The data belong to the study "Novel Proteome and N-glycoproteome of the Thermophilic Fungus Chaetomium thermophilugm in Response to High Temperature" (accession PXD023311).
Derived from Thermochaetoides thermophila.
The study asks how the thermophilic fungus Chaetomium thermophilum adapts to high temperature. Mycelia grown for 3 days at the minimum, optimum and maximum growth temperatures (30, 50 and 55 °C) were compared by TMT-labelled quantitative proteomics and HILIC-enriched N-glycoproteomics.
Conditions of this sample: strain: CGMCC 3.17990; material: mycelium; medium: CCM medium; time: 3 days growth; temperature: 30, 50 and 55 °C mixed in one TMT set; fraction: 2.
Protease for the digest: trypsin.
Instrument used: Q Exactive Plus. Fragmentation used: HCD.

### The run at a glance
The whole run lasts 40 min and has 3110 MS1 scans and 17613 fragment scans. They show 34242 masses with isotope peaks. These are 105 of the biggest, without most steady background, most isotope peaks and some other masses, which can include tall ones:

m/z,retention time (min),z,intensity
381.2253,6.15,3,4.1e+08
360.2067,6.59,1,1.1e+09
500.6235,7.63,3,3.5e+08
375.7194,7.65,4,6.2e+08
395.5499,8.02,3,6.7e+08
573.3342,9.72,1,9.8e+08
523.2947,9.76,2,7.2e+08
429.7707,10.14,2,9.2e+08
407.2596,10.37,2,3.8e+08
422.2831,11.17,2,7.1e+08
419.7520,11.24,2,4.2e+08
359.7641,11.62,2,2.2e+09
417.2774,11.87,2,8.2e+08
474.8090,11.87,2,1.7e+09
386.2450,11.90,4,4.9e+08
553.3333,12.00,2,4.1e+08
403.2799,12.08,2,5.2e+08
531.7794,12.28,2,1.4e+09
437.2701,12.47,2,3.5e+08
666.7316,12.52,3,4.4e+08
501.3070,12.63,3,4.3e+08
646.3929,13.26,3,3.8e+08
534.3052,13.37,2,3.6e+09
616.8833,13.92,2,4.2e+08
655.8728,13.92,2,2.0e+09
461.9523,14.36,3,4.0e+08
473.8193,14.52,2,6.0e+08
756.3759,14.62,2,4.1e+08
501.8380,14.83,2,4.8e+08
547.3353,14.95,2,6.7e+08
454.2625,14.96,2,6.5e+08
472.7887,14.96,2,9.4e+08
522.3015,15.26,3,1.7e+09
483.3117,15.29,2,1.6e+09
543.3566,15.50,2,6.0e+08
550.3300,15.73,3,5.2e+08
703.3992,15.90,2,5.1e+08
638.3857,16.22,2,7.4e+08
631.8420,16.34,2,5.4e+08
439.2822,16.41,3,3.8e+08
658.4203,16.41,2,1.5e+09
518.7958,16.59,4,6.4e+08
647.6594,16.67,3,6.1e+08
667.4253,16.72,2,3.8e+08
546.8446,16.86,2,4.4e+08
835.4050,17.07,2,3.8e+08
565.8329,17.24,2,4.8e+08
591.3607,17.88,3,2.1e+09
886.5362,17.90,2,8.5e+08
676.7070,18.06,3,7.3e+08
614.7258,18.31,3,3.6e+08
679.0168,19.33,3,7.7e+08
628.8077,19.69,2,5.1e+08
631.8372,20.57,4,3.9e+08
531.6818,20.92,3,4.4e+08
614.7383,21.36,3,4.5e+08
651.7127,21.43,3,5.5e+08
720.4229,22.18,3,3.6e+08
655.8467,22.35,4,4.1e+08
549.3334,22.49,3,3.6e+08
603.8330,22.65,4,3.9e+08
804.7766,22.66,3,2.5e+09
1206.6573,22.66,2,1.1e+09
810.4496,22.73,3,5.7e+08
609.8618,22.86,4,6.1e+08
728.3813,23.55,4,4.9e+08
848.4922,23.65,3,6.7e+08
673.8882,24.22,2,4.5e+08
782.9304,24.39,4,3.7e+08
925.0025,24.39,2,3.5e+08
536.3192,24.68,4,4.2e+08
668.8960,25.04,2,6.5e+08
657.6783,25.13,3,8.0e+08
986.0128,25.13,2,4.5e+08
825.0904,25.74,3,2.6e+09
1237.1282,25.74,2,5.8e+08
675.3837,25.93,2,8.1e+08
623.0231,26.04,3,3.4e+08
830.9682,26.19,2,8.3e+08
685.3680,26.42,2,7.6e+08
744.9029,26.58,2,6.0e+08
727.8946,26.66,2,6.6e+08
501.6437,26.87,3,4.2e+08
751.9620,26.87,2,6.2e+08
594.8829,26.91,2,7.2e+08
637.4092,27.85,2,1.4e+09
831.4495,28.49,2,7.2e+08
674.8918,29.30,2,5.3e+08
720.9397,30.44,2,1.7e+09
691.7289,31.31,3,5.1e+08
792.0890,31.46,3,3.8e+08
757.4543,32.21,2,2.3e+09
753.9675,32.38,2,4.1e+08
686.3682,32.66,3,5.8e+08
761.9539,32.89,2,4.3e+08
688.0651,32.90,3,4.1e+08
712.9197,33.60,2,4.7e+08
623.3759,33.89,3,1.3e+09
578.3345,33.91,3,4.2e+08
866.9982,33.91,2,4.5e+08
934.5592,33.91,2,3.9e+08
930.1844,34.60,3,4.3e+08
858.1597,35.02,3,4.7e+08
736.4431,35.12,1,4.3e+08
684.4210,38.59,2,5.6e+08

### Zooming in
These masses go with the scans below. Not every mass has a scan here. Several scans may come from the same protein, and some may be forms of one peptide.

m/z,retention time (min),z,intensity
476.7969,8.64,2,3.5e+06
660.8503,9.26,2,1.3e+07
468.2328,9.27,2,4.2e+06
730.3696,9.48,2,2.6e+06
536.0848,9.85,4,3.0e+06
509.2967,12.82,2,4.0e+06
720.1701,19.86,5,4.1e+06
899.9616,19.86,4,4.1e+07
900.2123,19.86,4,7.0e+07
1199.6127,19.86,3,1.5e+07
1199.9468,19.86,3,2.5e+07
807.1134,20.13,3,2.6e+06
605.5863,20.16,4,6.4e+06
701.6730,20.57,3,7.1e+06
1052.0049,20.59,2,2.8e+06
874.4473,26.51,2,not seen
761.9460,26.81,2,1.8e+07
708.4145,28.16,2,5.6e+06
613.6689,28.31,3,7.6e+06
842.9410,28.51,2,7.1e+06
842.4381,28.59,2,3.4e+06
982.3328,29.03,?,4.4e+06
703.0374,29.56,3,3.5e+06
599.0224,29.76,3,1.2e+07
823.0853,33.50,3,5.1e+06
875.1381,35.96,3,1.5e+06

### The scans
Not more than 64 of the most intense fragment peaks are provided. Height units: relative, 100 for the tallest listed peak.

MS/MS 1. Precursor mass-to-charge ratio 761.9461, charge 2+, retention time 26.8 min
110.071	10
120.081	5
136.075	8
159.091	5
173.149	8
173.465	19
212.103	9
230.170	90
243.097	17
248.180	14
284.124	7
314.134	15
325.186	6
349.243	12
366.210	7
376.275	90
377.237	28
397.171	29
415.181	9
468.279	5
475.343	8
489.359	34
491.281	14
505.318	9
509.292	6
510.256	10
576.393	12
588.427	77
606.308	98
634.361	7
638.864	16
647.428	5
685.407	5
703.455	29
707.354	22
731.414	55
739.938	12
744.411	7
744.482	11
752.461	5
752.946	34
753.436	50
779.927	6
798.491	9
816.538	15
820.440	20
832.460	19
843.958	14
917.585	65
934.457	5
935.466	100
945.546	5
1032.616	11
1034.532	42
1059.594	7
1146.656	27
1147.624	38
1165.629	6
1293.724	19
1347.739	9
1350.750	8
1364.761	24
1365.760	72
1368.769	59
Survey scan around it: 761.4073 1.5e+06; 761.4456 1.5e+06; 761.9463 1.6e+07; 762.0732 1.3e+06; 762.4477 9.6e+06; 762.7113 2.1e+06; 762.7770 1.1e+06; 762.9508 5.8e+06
Labelled peaks: 120.081 = imm(F); 230.170 = cleaved tag; 349.243 = a1; 376.275 = y1; 377.237 = b1; 489.359 = y2; 491.281 = b2; 588.427 = y3; 606.308 = b3; 703.455 = y4; 707.354 = b4; 752.946 = p-H2O^2; 753.436 = p-NH3^2; 816.538 = y5; 820.440 = b5; 917.585 = y6; 935.466 = b6; 1032.616 = y7; 1034.532 = b7; 1146.656 = y8; 1147.624 = b8
What it could be:
#1 (tmt)-FNDTLDVIK(tmt) (prob. 99%)
Protein: Uncharacterized protein (CTHT_0070270, G0SHJ8, Chaetomium thermophilum)

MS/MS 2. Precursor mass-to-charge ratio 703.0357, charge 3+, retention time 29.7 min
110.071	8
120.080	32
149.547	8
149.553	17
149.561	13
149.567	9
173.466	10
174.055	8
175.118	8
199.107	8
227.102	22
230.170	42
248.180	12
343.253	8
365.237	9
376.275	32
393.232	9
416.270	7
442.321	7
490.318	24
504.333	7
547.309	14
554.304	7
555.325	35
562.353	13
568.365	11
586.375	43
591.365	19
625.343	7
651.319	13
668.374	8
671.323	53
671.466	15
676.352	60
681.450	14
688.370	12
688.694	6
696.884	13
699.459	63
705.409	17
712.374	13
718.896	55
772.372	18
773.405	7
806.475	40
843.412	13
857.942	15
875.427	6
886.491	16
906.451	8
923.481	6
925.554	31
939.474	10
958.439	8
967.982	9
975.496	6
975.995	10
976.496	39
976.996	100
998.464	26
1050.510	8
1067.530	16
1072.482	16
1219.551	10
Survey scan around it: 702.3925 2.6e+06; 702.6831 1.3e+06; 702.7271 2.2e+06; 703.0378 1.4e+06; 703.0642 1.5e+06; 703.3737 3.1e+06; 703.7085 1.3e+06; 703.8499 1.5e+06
Labelled peaks: 120.080 = imm(F); 230.170 = cleaved tag; 365.237 = a1; 376.275 = y1; 393.232 = b1; 555.325 = y6^2; 562.353 = y2; 651.319 = b8^2; 668.374 = y8^2; 671.323 = b3; 718.896 = y9^2; 772.372 = b4; 806.475 = y4; 857.942 = y11^2; 998.464 = b6
What it could be:
#1 (tmt)-YYDTPEFRPFWK(tmt) (prob. 99%)
Protein: Amidohydrolase-related domain-containing protein (CTHT_0064560, G0SEQ2, Chaetomium thermophilum)
Probably co-isolated: (tmt)-SVMEPLFNDMSAHLER, 3+, precursor 702.35. Ions: 175.118 = y1; 416.270 = b2; 547.309 = b3; 554.304 = y4; 625.343 = y5; 676.352 = b4; 712.374 = y6; 773.405 = b5; 843.412 = y7; 886.491 = b6; 958.439 = y8; 1072.482 = y9; 1219.551 = y10

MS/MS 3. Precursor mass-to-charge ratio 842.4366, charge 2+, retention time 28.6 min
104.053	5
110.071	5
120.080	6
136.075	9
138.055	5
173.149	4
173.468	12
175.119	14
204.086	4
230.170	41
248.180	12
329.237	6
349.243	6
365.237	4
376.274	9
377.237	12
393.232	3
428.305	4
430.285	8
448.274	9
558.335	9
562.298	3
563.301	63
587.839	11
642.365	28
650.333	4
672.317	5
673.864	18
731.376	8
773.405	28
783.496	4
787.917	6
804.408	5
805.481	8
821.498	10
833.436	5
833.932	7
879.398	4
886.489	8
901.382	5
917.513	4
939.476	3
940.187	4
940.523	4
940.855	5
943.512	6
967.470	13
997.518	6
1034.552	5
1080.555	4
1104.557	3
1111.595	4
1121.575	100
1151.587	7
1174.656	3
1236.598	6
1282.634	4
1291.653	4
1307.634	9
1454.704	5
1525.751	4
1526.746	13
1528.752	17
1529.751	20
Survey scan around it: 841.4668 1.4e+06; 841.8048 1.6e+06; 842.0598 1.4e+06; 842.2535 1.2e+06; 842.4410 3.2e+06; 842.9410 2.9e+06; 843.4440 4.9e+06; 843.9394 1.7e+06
Labelled peaks: 104.053 = imm(M); 120.080 = imm(F); 136.075 = imm(Y); 175.119 = y1; 230.170 = cleaved tag; 349.243 = a1; 377.237 = b1; 448.274 = b2; 563.301 = b3; 804.408 = b6; 833.436 = p-H2O^2; 833.932 = p-NH3^2; 939.476 = a7; 967.470 = b7; 1080.555 = b8; 1104.557 = y10-NH3; 1121.575 = y10; 1151.587 = b9; 1236.598 = y11; 1282.634 = b10; 1307.634 = y12
What it could be:
#1 (tmt)-FADPSGYIAMVQR (prob. 99%)
Protein: chitinase (CTHT_0012900, G0S1A4, Chaetomium thermophilum)

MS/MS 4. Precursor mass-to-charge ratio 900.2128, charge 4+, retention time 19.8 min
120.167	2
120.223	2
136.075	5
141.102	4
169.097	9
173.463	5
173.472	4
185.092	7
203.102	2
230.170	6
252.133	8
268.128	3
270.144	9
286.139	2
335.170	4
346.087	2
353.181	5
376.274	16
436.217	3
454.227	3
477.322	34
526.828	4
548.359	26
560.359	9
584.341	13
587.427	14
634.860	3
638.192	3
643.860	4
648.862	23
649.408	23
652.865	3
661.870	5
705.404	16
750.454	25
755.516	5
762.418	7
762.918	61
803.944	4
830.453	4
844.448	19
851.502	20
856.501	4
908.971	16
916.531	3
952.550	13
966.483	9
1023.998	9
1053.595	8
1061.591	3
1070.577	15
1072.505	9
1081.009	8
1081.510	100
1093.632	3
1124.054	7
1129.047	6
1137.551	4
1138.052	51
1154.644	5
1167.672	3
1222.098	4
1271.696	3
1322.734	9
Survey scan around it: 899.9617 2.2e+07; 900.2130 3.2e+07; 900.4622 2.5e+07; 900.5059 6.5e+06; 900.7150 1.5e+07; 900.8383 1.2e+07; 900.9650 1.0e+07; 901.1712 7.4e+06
Labelled peaks: 136.075 = imm(Y); 141.102 = int PA-CO; 169.097 = int PA; 185.092 = int TT-H2O; 203.102 = int TT; 230.170 = cleaved tag; 252.133 = int PAT-H2O; 270.144 = int PAT; 346.087 = int DDD; 376.274 = y1; 477.322 = y2; 526.828 = b6^2; 548.359 = y3; 584.341 = b7^2; 587.427 = b1; 648.862 = b8^2; 649.408 = y4; 652.865 = y11-H2O^2; 661.870 = y11^2; 705.404 = b9^2; 750.454 = y5; 755.516 = b3; 762.918 = b10^2; 844.448 = b11^2; 851.502 = y6; 908.971 = b12^2; 952.550 = y7; 966.483 = b13^2; 1023.998 = b14^2; 1053.595 = y8; 1072.505 = b15-H2O^2; 1081.510 = b15^2; 1129.047 = b16-H2O^2; 1138.052 = b16^2; 1154.644 = y9; 1167.672 = b7; 1222.098 = b18^2; 1322.734 = y11
What it could be:
#1 (tmt)-K(tmt)PAPAEDEIDYEDDDLPATTTTTTATK(tmt) via the M+1 peak (prob. 99%)
Protein: SAP domain-containing protein (CTHT_0068190, G0SH02, Chaetomium thermophilum)

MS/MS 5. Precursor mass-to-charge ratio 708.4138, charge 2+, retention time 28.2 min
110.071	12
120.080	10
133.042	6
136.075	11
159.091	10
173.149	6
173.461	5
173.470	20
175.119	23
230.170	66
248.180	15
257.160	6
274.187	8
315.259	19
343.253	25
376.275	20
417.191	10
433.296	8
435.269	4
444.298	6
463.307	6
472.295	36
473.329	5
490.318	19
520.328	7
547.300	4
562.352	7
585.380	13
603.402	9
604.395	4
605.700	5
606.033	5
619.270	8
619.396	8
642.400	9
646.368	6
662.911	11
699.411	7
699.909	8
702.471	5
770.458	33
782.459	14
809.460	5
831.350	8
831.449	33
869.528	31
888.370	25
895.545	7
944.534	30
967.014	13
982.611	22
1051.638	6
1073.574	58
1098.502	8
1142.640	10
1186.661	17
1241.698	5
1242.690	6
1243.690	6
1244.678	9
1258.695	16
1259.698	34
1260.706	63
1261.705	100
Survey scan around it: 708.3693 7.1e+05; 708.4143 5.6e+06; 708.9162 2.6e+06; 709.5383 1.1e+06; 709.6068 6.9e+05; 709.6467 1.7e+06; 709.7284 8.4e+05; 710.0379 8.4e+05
Labelled peaks: 133.042 = imm(C(cam)); 175.119 = y1; 230.170 = cleaved tag; 257.160 = y2-NH3; 274.187 = y2; 315.259 = a1; 343.253 = b1; 417.191 = y3-NH3; 444.298 = a2; 472.295 = b2; 547.300 = y4; 585.380 = b3; 642.400 = b4; 646.368 = y5; 699.411 = p-H2O^2; 699.909 = p-H2O^2 iso1; 770.458 = b5; 831.449 = y7; 869.528 = b6; 944.534 = y8; 982.611 = b7; 1073.574 = y9; 1142.640 = b8
What it could be:
#1 (tmt)-IEIGQVLC(cam)VR (prob. 99%)
Protein: chitinase (CTHT_0012900, G0S1A4, Chaetomium thermophilum)

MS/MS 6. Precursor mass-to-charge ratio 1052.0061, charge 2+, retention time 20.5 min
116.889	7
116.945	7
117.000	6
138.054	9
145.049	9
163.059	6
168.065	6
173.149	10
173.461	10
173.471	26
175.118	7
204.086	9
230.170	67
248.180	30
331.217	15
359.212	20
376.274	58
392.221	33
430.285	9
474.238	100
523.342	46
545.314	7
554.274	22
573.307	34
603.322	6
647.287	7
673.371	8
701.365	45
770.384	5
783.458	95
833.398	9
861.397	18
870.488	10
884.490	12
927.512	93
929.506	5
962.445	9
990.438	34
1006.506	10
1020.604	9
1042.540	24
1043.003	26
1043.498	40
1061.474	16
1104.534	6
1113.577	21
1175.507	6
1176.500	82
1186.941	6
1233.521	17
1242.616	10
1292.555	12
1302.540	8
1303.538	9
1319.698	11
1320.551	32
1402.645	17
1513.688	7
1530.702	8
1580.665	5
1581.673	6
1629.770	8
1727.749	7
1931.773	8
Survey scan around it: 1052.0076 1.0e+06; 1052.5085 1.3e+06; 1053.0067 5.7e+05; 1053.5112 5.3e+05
Labelled peaks: 230.170 = cleaved tag; 331.217 = a1; 359.212 = b1; 376.274 = y1; 474.238 = b2; 523.342 = y2; 545.314 = a3; 573.307 = b3; 673.371 = a4; 701.365 = b4; 783.458 = y4; 833.398 = a5; 861.397 = b5; 870.488 = y5; 927.512 = y6; 962.445 = a6; 990.438 = b6; 1042.540 = y7; 1043.003 = p-H2O^2; 1043.498 = p-NH3^2; 1061.474 = b7; 1113.577 = y8; 1176.500 = b8; 1233.521 = b9; 1242.616 = y9; 1292.555 = a10; 1302.540 = b10-H2O; 1303.538 = b10-NH3; 1320.551 = b10; 1402.645 = y10; 1513.688 = y11-NH3; 1530.702 = y11; 1580.665 = b12; 1581.673 = b12 iso1; 1629.770 = y12; 1727.749 = b13
What it could be:
#1 (tmt)-EDVQC(cam)EADGSPYFK(tmt) (prob. 99%)
Protein: Peptidase S33 tripeptidyl aminopeptidase-like C-terminal domain-containing protein (CTHT_0019240, G0S310, Chaetomium thermophilum)

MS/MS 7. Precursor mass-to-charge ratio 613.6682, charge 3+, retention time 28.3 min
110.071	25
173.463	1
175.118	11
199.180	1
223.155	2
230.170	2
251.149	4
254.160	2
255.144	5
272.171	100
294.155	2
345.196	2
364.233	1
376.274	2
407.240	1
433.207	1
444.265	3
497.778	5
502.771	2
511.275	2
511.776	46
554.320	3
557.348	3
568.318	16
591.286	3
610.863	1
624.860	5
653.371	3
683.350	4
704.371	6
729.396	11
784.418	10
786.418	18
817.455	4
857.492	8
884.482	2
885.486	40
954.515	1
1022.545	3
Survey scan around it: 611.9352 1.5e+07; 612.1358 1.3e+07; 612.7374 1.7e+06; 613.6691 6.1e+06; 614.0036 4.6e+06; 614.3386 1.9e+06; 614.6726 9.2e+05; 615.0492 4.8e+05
Labelled peaks: 110.071 = imm(H); 175.118 = y1; 223.155 = int HL-CO; 230.170 = cleaved tag; 251.149 = int HL; 254.160 = y2-H2O; 255.144 = y2-NH3; 272.171 = y2; 294.155 = int GVH; 345.196 = b1; 364.233 = int HLI; 407.240 = int GVHL; 433.207 = int IGFD; 444.265 = b2; 502.771 = b8-H2O^2; 511.776 = b8^2; 557.348 = b3; 568.318 = b9^2; 591.286 = y5; 624.860 = b10^2; 653.371 = b11^2; 704.371 = y6; 729.396 = b5; 784.418 = b13^2; 786.418 = b6; 817.455 = y7; 857.492 = a7; 885.486 = b7; 954.515 = y8; 1022.545 = b8
What it could be:
#1 (tmt)-DVLGDGVHLIGFDPR (prob. 99%)
Protein: Peptidase S33 tripeptidyl aminopeptidase-like C-terminal domain-containing protein (CTHT_0019240, G0S310, Chaetomium thermophilum)

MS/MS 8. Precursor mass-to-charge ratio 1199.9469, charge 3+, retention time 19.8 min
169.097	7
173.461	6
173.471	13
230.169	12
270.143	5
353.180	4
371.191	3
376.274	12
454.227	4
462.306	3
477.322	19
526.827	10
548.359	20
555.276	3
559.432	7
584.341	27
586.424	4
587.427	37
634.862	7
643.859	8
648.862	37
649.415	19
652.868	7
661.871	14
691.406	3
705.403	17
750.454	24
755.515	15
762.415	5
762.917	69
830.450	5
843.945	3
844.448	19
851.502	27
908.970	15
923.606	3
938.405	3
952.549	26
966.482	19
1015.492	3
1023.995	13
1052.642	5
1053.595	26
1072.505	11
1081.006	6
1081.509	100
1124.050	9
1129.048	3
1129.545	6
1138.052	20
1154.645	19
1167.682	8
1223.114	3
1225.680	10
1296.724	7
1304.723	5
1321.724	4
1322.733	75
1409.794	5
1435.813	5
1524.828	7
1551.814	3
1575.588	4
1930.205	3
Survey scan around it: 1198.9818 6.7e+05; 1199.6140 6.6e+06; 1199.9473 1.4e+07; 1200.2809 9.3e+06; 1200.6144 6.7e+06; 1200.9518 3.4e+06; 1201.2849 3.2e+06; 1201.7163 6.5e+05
Labelled peaks: 169.097 = int PA; 230.169 = cleaved tag; 270.143 = int PAT; 371.191 = int PATT; 376.274 = y1; 462.306 = b5^2; 477.322 = y2; 526.827 = b6^2; 548.359 = y3; 559.432 = a1; 584.341 = b7^2; 587.427 = b1; 648.862 = b8^2; 652.868 = y11-H2O^2; 661.871 = y11^2; 705.403 = b9^2; 750.454 = y5; 755.515 = b3; 762.917 = b10^2; 844.448 = b11^2; 851.502 = y6; 908.970 = b12^2; 923.606 = b5; 952.549 = y7; 966.482 = b13^2; 1015.492 = b14-NH3^2; 1023.995 = b14^2; 1052.642 = b6; 1053.595 = y8; 1072.505 = b15-H2O^2; 1081.509 = b15^2; 1129.048 = b16-H2O^2; 1129.545 = b16-NH3^2; 1138.052 = b16^2; 1154.645 = y9; 1167.682 = b7; 1225.680 = y10; 1296.724 = b8; 1304.723 = y11-H2O; 1322.733 = y11; 1409.794 = b9; 1435.813 = y12; 1524.828 = b10
What it could be:
#1 (tmt)-K(tmt)PAPAEDEIDYEDDDLPATTTTTTATK(tmt) via the M+1 peak (prob. 99%)
Protein: SAP domain-containing protein (CTHT_0068190, G0SH02, Chaetomium thermophilum)

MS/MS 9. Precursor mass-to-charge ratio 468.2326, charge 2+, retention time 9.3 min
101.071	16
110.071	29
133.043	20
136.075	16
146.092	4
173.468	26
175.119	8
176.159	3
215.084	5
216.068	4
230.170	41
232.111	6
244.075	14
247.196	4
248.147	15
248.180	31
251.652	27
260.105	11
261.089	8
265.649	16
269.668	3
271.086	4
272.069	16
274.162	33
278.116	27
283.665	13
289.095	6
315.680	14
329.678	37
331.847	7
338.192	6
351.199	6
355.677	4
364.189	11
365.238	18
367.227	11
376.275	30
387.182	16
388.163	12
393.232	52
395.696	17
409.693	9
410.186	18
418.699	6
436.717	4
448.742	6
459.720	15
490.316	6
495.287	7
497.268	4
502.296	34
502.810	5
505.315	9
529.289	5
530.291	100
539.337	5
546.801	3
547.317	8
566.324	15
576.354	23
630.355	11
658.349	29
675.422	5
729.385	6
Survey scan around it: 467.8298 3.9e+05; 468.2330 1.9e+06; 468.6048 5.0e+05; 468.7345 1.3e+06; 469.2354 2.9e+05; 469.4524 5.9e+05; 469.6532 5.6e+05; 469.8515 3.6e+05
Labelled peaks: none
What it could be: unidentified

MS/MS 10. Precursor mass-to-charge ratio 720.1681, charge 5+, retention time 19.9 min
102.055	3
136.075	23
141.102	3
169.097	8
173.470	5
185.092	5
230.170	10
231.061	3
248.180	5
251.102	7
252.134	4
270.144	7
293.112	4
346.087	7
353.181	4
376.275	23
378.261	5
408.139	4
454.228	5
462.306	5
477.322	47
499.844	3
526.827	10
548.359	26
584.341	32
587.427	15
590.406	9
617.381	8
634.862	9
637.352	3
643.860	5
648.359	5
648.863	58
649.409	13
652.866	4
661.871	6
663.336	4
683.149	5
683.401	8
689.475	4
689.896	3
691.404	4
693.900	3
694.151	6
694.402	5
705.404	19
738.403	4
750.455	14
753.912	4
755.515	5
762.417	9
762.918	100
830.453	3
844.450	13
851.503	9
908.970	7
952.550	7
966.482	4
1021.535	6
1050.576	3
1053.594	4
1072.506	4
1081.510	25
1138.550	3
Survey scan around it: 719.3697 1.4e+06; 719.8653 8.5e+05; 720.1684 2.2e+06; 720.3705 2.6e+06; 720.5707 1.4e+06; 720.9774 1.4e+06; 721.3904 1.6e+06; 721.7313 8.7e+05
Labelled peaks: 102.055 = imm(E); 136.075 = imm(Y); 141.102 = int PA-CO; 169.097 = int PA; 230.170 = cleaved tag; 231.061 = int DD; 252.134 = int PAT-H2O; 270.144 = int PAT; 293.112 = int YE; 346.087 = int DDD; 376.275 = y1; 378.261 = b3^2; 408.139 = int DYE; 462.306 = b5^2; 477.322 = y2; 526.827 = b6^2; 548.359 = y3; 584.341 = b7^2; 587.427 = b1; 648.863 = b8^2; 649.409 = y4; 652.866 = y11-H2O^2; 661.871 = y11^2; 705.404 = b9^2; 750.455 = y5; 753.912 = b10-H2O^2; 755.515 = b3; 762.918 = b10^2; 844.450 = b11^2; 851.503 = y6; 908.970 = b12^2; 952.550 = y7; 966.482 = b13^2; 1053.594 = y8; 1072.506 = b15-H2O^2; 1081.510 = b15^2
What it could be:
#1 (tmt)-K(tmt)PAPAEDEIDYEDDDLPATTTTTTATK(tmt) (prob. 99%)
Protein: SAP domain-containing protein (CTHT_0068190, G0SH02, Chaetomium thermophilum)

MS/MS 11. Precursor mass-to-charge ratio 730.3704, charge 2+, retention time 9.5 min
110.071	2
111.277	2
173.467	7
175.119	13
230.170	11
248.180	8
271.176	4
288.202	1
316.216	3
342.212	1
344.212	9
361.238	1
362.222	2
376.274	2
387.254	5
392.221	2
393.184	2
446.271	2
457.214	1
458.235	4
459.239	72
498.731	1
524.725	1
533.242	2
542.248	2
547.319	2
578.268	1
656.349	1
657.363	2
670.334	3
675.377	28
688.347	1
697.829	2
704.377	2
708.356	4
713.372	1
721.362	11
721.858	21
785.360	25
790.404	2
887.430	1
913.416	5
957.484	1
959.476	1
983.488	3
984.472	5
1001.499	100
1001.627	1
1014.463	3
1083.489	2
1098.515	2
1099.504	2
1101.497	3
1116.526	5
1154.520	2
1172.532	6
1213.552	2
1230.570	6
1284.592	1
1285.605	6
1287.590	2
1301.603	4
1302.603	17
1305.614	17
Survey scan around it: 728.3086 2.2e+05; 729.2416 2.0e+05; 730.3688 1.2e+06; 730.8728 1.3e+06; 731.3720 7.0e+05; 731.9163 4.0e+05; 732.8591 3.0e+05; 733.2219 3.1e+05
Labelled peaks: 175.119 = y1; 230.170 = cleaved tag; 271.176 = y2-NH3; 288.202 = y2; 316.216 = a1; 342.212 = y3-NH3; 344.212 = b1; 446.271 = y4; 459.239 = b2; 547.319 = y5; 657.363 = y6-H2O; 670.334 = b4; 675.377 = y6; 721.362 = p-H2O^2; 721.858 = p-NH3^2; 785.360 = b5; 790.404 = y7; 913.416 = b6; 983.488 = y9-H2O; 984.472 = y9-NH3; 1001.499 = y9; 1014.463 = b7; 1083.489 = b8-H2O; 1098.515 = y10-H2O; 1099.504 = y10-NH3; 1101.497 = b8; 1116.526 = y10; 1154.520 = b9-H2O; 1172.532 = b9
What it could be:
#1 (tmt)-NDPNDQTSALR (prob. 99%)
Protein: Putative chitin synthase regulatory factor (CTHT_0014410, G0S1Q2, Chaetomium thermophilum)

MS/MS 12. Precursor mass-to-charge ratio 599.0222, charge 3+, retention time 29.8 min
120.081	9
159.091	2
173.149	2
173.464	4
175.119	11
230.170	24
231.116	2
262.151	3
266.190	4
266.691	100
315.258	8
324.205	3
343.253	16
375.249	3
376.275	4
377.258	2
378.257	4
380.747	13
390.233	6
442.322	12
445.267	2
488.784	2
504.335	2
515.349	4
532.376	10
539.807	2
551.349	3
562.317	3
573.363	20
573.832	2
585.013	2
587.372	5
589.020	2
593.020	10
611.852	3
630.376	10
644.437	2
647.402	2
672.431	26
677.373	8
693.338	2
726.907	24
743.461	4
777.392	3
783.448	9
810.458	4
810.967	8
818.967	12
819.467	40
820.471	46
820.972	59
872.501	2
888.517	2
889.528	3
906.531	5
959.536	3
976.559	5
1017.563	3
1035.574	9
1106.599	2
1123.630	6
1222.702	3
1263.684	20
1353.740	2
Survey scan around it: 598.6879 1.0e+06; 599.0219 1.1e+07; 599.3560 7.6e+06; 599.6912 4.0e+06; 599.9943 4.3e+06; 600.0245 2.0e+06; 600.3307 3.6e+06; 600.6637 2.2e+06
Labelled peaks: 120.081 = imm(F); 175.119 = y1; 230.170 = cleaved tag; 231.116 = int VM; 266.691 = y2^2; 315.258 = a1; 324.205 = y3^2; 343.253 = b1; 380.747 = y4^2; 442.322 = b2; 445.267 = y5^2; 488.784 = y6^2; 515.349 = y2-NH3; 532.376 = y2; 562.317 = y7^2; 573.363 = b3; 593.020 = p-H2O^3; 611.852 = y8^2; 630.376 = y3-NH3; 644.437 = a4; 647.402 = y3; 672.431 = b4; 677.373 = y9^2; 726.907 = y10^2; 743.461 = y4-NH3; 810.967 = b10^2; 872.501 = y5-NH3; 888.517 = b6-H2O; 889.528 = y5; 906.531 = b6; 959.536 = y6-NH3; 976.559 = y6; 1017.563 = b7-H2O; 1035.574 = b7; 1106.599 = y7-NH3; 1123.630 = y7; 1222.702 = y8; 1263.684 = b9; 1353.740 = y9
What it could be:
#1 (tmt)-IVMVFSEIDK(tmt)R (prob. 99%)
Protein: Replication factor C subunit 2 (CTHT_0009490, G0S0C1, Chaetomium thermophilum)

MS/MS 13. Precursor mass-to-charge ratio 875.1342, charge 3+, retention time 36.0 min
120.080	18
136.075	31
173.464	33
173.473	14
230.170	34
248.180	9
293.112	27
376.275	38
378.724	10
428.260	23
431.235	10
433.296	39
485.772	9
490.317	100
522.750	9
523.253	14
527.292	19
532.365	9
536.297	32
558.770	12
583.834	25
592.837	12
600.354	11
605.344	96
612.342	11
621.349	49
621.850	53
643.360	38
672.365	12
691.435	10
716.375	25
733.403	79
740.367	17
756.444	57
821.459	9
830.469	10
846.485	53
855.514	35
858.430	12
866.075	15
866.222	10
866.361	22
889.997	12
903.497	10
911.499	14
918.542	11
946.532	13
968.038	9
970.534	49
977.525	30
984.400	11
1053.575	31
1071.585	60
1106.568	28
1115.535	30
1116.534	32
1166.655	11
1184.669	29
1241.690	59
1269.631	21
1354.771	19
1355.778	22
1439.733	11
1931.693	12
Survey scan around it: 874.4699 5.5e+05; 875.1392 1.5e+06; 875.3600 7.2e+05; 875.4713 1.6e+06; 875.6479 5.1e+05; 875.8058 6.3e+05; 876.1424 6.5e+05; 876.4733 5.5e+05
Labelled peaks: none
What it could be: none found

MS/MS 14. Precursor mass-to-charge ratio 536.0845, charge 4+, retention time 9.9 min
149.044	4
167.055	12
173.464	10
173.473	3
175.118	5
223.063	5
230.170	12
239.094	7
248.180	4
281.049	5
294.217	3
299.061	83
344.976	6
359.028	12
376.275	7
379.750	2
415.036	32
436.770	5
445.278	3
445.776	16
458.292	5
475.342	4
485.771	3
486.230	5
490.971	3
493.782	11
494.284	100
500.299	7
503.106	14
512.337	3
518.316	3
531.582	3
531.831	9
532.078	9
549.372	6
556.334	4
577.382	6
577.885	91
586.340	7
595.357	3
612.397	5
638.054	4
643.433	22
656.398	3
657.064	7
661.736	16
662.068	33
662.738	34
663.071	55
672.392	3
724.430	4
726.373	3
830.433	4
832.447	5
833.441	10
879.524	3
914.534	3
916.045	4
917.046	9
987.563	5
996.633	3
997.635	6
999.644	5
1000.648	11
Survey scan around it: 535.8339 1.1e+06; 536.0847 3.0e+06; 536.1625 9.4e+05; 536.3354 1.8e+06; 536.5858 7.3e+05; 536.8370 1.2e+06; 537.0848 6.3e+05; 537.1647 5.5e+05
Labelled peaks: 230.170 = cleaved tag; 294.217 = b1^2; 376.275 = y1; 379.750 = b3^2; 436.770 = b4^2; 475.342 = y2; 485.771 = b5-NH3^2; 494.284 = b5^2; 500.299 = b8^3; 512.337 = int GPK(tmt); 531.582 = p-H2O^4; 531.831 = p-NH3^4; 532.078 = p-NH3^4 iso1; 549.372 = y6^2; 556.334 = b10^3; 577.885 = y7^2; 643.433 = y4; 987.563 = b5
What it could be:
#1 (tmt)-K(tmt)GNNN(deam)GPK(tmt)PAVK(tmt) (prob. 99%)
Protein: SAP domain-containing protein (CTHT_0068190, G0SH02, Chaetomium thermophilum)

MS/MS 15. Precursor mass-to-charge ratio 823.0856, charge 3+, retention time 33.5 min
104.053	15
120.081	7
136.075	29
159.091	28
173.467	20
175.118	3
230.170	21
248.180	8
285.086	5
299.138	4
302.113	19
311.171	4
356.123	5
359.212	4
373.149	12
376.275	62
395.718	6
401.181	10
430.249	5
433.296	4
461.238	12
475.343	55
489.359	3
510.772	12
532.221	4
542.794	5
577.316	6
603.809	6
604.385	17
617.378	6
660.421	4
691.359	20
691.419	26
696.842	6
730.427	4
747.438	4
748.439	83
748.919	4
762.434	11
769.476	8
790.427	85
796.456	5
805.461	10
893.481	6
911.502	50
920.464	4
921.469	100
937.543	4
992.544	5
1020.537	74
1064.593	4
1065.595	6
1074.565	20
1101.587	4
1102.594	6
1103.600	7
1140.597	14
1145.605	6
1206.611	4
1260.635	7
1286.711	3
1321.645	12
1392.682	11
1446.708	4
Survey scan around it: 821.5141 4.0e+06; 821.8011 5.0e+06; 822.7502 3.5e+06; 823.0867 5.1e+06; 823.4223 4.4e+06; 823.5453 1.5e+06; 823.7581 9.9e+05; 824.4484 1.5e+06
Labelled peaks: 104.053 = imm(M); 120.081 = imm(F); 136.075 = imm(Y); 159.091 = imm(W); 230.170 = cleaved tag; 302.113 = int WD; 359.212 = b1; 373.149 = int WDA; 376.275 = y1; 401.181 = int VWD; 430.249 = b2; 475.343 = y2; 532.221 = int MVWD; 577.316 = b3; 604.385 = y3; 691.359 = b5; 691.419 = y4; 730.427 = y5-H2O; 748.439 = y5; 762.434 = a6; 790.427 = b6; 911.502 = y6; 921.469 = b7; 992.544 = a8; 1020.537 = b8; 1074.565 = y7; 1145.605 = y8; 1206.611 = b9; 1260.635 = y9; 1321.645 = b10; 1392.682 = b11; 1446.708 = y10
What it could be:
#1 (tmt)-EAFGGVMVWDAYYGSEVK(tmt) via the M+1 peak (prob. 99%)
Protein: chitinase (CTHT_0012900, G0S1A4, Chaetomium thermophilum)

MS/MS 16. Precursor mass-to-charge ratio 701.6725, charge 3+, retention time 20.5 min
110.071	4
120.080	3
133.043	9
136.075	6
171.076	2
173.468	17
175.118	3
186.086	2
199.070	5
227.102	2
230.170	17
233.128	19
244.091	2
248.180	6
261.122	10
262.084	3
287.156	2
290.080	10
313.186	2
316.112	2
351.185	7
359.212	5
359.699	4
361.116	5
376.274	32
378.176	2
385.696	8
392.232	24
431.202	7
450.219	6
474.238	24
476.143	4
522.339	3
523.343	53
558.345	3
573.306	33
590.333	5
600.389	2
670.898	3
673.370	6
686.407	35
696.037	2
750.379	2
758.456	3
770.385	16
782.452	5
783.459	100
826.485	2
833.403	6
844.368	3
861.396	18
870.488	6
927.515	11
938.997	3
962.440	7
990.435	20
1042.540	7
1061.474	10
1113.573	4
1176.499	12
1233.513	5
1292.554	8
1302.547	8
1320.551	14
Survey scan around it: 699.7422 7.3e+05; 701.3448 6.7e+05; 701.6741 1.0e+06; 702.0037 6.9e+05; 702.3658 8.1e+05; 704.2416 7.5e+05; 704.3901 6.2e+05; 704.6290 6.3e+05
Same neutral mass as scan 6, at another charge and at about the same time. The peaks in common include scan 6's b10, y1, y2, y4, y5, y6, y7 and y8.
Labelled peaks: 120.080 = imm(F); 133.043 = imm(C(cam)); 136.075 = imm(Y); 230.170 = cleaved tag; 233.128 = int PY-CO; 244.091 = int ADG; 261.122 = int PY; 262.084 = int C(cam)E-CO; 290.080 = int C(cam)E; 316.112 = int EAD; 359.212 = b1; 361.116 = int C(cam)EA; 376.274 = y1; 392.232 = y4^2; 474.238 = b2; 476.143 = int C(cam)EAD; 523.343 = y2; 573.306 = b3; 686.407 = y3; 783.459 = y4; 833.403 = a5; 844.368 = b5-NH3; 861.396 = b5; 870.488 = y5; 927.515 = y6; 962.440 = a6; 990.435 = b6; 1042.540 = y7; 1061.474 = b7; 1113.573 = y8; 1176.499 = b8; 1233.513 = b9; 1292.554 = a10; 1302.547 = b10-H2O; 1320.551 = b10
What it could be:
#1 (tmt)-EDVQC(cam)EADGSPYFK(tmt) (prob. 99%)
Protein: Peptidase S33 tripeptidyl aminopeptidase-like C-terminal domain-containing protein (CTHT_0019240, G0S310, Chaetomium thermophilum)

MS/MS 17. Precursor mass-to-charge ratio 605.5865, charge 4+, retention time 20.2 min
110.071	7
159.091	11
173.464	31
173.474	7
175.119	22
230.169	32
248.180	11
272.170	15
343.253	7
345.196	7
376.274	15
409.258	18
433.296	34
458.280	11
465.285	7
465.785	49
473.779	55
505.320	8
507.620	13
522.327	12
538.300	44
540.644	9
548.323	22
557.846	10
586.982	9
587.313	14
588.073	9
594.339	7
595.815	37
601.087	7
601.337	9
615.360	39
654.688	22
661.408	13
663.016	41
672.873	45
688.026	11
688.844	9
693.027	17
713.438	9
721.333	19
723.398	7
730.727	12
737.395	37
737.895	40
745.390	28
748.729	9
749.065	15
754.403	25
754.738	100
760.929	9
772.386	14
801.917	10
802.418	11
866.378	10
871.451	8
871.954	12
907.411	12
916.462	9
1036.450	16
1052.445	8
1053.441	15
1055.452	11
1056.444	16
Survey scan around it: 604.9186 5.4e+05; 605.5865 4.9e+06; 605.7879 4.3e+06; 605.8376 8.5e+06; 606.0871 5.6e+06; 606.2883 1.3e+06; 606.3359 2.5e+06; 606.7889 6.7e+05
Labelled peaks: 230.169 = cleaved tag; 343.253 = b1; 376.274 = y1; 409.258 = y5^2; 433.296 = y2; 458.280 = b2; 465.785 = b4^2; 473.779 = y6^2; 522.327 = b5^2; 538.300 = y7^2; 548.323 = y3; 557.846 = b6^2; 586.982 = b11^3; 587.313 = b11^3 iso1; 595.815 = y8^2; 601.087 = p-H2O^4; 601.337 = p-H2O^4 iso1; 615.360 = b7^2; 654.688 = y13^3; 661.408 = y4; 663.016 = b13^3; 672.873 = b8^2; 688.844 = y10^2; 693.027 = y14^3; 737.395 = b9^2; 737.895 = b9^2 iso1; 745.390 = y11^2; 801.917 = b10^2; 802.418 = b10^2 iso1; 871.451 = b11-NH3^2; 871.954 = b11-NH3^2 iso1
What it could be:
#1 (tmt)-IDK(tmt)DIADDEERIDGK(tmt) (prob. 99%)
Protein: Glucosidase 2 subunit beta (CTHT_0046400, G0S9M2, Chaetomium thermophilum)

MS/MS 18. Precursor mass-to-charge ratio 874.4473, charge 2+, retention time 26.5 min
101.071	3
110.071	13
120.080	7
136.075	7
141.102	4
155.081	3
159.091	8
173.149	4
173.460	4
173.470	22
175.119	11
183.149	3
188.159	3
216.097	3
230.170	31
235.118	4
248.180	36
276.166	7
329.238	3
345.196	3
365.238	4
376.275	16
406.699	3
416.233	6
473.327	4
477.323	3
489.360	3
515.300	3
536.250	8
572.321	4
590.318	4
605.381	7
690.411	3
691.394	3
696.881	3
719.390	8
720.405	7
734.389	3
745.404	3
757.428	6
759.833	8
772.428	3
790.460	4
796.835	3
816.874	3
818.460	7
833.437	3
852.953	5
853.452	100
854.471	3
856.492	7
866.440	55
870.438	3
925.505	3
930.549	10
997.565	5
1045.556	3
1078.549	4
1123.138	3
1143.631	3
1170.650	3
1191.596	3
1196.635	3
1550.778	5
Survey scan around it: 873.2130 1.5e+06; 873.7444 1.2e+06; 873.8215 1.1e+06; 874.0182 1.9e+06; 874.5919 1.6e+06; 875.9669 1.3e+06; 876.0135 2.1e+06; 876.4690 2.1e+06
Labelled peaks: none
What it could be: not identified

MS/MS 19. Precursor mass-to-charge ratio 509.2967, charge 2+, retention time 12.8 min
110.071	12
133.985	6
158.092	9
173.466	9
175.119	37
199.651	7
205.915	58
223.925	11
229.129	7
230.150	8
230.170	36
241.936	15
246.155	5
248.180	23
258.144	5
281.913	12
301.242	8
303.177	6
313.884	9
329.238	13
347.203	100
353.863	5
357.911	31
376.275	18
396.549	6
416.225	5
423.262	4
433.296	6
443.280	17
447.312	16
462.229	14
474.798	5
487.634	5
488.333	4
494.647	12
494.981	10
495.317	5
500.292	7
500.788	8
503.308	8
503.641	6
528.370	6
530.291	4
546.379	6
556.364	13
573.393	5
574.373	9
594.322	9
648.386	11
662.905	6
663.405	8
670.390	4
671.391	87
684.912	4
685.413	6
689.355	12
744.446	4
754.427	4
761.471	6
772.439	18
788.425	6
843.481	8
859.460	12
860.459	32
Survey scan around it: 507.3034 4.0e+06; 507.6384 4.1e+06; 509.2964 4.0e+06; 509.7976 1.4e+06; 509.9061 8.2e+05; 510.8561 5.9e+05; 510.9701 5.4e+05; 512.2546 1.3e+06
Labelled peaks: none
What it could be: no peptide assigned

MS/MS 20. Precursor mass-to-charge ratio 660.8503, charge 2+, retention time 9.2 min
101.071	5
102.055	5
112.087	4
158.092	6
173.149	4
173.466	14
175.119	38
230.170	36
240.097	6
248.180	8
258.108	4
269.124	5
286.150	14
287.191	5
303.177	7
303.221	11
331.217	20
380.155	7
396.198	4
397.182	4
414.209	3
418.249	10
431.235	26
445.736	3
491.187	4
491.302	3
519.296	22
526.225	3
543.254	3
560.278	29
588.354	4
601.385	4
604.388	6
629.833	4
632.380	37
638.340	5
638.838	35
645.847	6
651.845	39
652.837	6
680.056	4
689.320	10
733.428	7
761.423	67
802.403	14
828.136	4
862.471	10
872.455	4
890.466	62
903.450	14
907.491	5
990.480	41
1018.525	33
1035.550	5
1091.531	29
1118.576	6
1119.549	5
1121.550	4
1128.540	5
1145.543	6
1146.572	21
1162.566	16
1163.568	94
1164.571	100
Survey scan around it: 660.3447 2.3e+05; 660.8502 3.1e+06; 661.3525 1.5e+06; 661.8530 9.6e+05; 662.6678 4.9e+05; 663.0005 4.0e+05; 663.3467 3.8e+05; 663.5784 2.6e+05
Labelled peaks: 101.071 = imm(Q); 102.055 = imm(E); 112.087 = imm(R-NH3); 158.092 = y1-NH3; 175.119 = y1; 230.170 = cleaved tag; 240.097 = int EQ-H2O; 258.108 = int EQ; 286.150 = y2-NH3; 303.177 = y2; 303.221 = a1; 331.217 = b1; 414.209 = y3-NH3; 418.249 = b2; 431.235 = y3; 491.302 = a3; 519.296 = b3; 543.254 = y4-NH3; 560.278 = y4; 604.388 = a4; 632.380 = b4; 651.845 = p-H2O^2; 689.320 = y5; 733.428 = a5; 761.423 = b5; 802.403 = y6; 862.471 = a6; 872.455 = b6-H2O; 890.466 = b6; 903.450 = y7; 990.480 = y8; 1018.525 = b7; 1146.572 = b8
What it could be:
#1 (tmt)-TSTLEEQQR (prob. 99%)
Protein: Glucosidase 2 subunit beta (CTHT_0046400, G0S9M2, Chaetomium thermophilum)

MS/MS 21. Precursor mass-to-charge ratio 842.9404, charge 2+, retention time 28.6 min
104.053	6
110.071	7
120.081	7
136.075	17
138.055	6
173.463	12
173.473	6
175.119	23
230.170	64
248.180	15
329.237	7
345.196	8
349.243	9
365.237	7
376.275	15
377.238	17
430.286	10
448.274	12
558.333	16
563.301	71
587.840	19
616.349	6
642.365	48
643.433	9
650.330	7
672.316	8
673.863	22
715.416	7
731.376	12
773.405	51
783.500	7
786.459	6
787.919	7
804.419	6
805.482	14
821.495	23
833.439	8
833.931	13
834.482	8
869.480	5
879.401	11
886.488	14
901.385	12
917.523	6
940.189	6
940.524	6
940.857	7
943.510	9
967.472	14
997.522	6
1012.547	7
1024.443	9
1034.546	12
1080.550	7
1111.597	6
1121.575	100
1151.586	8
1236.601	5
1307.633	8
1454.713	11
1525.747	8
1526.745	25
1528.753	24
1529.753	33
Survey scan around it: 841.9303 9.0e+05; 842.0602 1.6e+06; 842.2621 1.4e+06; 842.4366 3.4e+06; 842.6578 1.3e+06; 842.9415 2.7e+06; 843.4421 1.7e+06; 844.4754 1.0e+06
Labelled peaks: 104.053 = imm(M); 120.081 = imm(F); 136.075 = imm(Y); 175.119 = y1; 230.170 = cleaved tag; 349.243 = a1; 377.238 = b1; 448.274 = b2; 563.301 = b3; 833.439 = p-H2O^2; 833.931 = p-NH3^2; 967.472 = b7; 1080.550 = b8; 1121.575 = y10; 1151.586 = b9; 1236.601 = y11; 1307.633 = y12
What it could be:
#1 (tmt)-FADPSGYIAMVQR via the M+1 peak (prob. 98%)
Protein: chitinase (CTHT_0012900, G0S1A4, Chaetomium thermophilum)

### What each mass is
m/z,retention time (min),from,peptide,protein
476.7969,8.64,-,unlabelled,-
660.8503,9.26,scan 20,(tmt)-TSTLEEQQR,Glucosidase 2 subunit beta (G0S9M2)
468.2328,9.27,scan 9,unlabelled,-
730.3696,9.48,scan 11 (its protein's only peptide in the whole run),(tmt)-NDPNDQTSALR,Putative chitin synthase regulatory factor (G0S1Q2) (rests on one peptide)
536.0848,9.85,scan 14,(tmt)-K(tmt)GNNN(deam)GPK(tmt)PAVK(tmt),SAP domain-containing protein (G0SH02)
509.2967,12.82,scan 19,unlabelled,-
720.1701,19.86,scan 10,(tmt)-K(tmt)PAPAEDEIDYEDDDLPATTTTTTATK(tmt),SAP domain-containing protein (G0SH02)
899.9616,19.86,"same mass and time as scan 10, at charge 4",(tmt)-K(tmt)PAPAEDEIDYEDDDLPATTTTTTATK(tmt),SAP domain-containing protein (G0SH02)
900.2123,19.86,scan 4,(tmt)-K(tmt)PAPAEDEIDYEDDDLPATTTTTTATK(tmt) via the M+1 peak,SAP domain-containing protein (G0SH02)
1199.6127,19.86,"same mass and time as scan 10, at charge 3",(tmt)-K(tmt)PAPAEDEIDYEDDDLPATTTTTTATK(tmt),SAP domain-containing protein (G0SH02)
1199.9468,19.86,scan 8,(tmt)-K(tmt)PAPAEDEIDYEDDDLPATTTTTTATK(tmt) via the M+1 peak,SAP domain-containing protein (G0SH02)
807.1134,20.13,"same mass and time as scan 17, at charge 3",(tmt)-IDK(tmt)DIADDEERIDGK(tmt),Glucosidase 2 subunit beta (G0S9M2)
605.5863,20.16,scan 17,(tmt)-IDK(tmt)DIADDEERIDGK(tmt),Glucosidase 2 subunit beta (G0S9M2)
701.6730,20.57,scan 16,(tmt)-EDVQC(cam)EADGSPYFK(tmt),Peptidase S33 tripeptidyl aminopeptidase-like C-terminal domain-containing protein (G0S310)
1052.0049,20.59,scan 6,(tmt)-EDVQC(cam)EADGSPYFK(tmt),Peptidase S33 tripeptidyl aminopeptidase-like C-terminal domain-containing protein (G0S310)
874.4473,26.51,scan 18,unlabelled,-
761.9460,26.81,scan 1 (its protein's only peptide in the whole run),(tmt)-FNDTLDVIK(tmt),Uncharacterized protein (G0SHJ8) (rests on one peptide)
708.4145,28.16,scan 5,(tmt)-IEIGQVLC(cam)VR,chitinase (G0S1A4)
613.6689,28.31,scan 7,(tmt)-DVLGDGVHLIGFDPR,Peptidase S33 tripeptidyl aminopeptidase-like C-terminal domain-containing protein (G0S310)
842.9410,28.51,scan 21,(tmt)-FADPSGYIAMVQR via the M+1 peak,chitinase (G0S1A4)
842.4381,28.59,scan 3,(tmt)-FADPSGYIAMVQR,chitinase (G0S1A4)
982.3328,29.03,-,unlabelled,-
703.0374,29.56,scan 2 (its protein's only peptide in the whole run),(tmt)-YYDTPEFRPFWK(tmt),Amidohydrolase-related domain-containing protein (G0SEQ2) (rests on one peptide)
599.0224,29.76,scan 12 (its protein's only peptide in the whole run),(tmt)-IVMVFSEIDK(tmt)R,Replication factor C subunit 2 (G0S0C1) (rests on one peptide)
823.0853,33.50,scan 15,(tmt)-EAFGGVMVWDAYYGSEVK(tmt) via the M+1 peak,chitinase (G0S1A4)
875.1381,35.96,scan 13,unlabelled,-

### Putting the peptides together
- Scans 3, 5, 15 and 21: 3 peptides of chitinase (CTHT_0012900, G0S1A4, Chaetomium thermophilum). These scans cover residues 186-198, 306-323 and 393-402 of its 908 residues.
- Scans 4, 8, 10 and 14: 2 peptides of SAP domain-containing protein (CTHT_0068190, G0SH02, Chaetomium thermophilum). These scans cover residues 54-80 and 263-274 of its 300 residues.
- Scans 6, 7 and 16: 2 peptides of Peptidase S33 tripeptidyl aminopeptidase-like C-terminal domain-containing protein (CTHT_0019240, G0S310, Chaetomium thermophilum). These scans cover residues 131-145 and 523-536 of its 572 residues.
- Scans 17 and 20: 2 peptides of Glucosidase 2 subunit beta (CTHT_0046400, G0S9M2, Chaetomium thermophilum). These scans cover residues 411-419 and 475-489 of its 562 residues.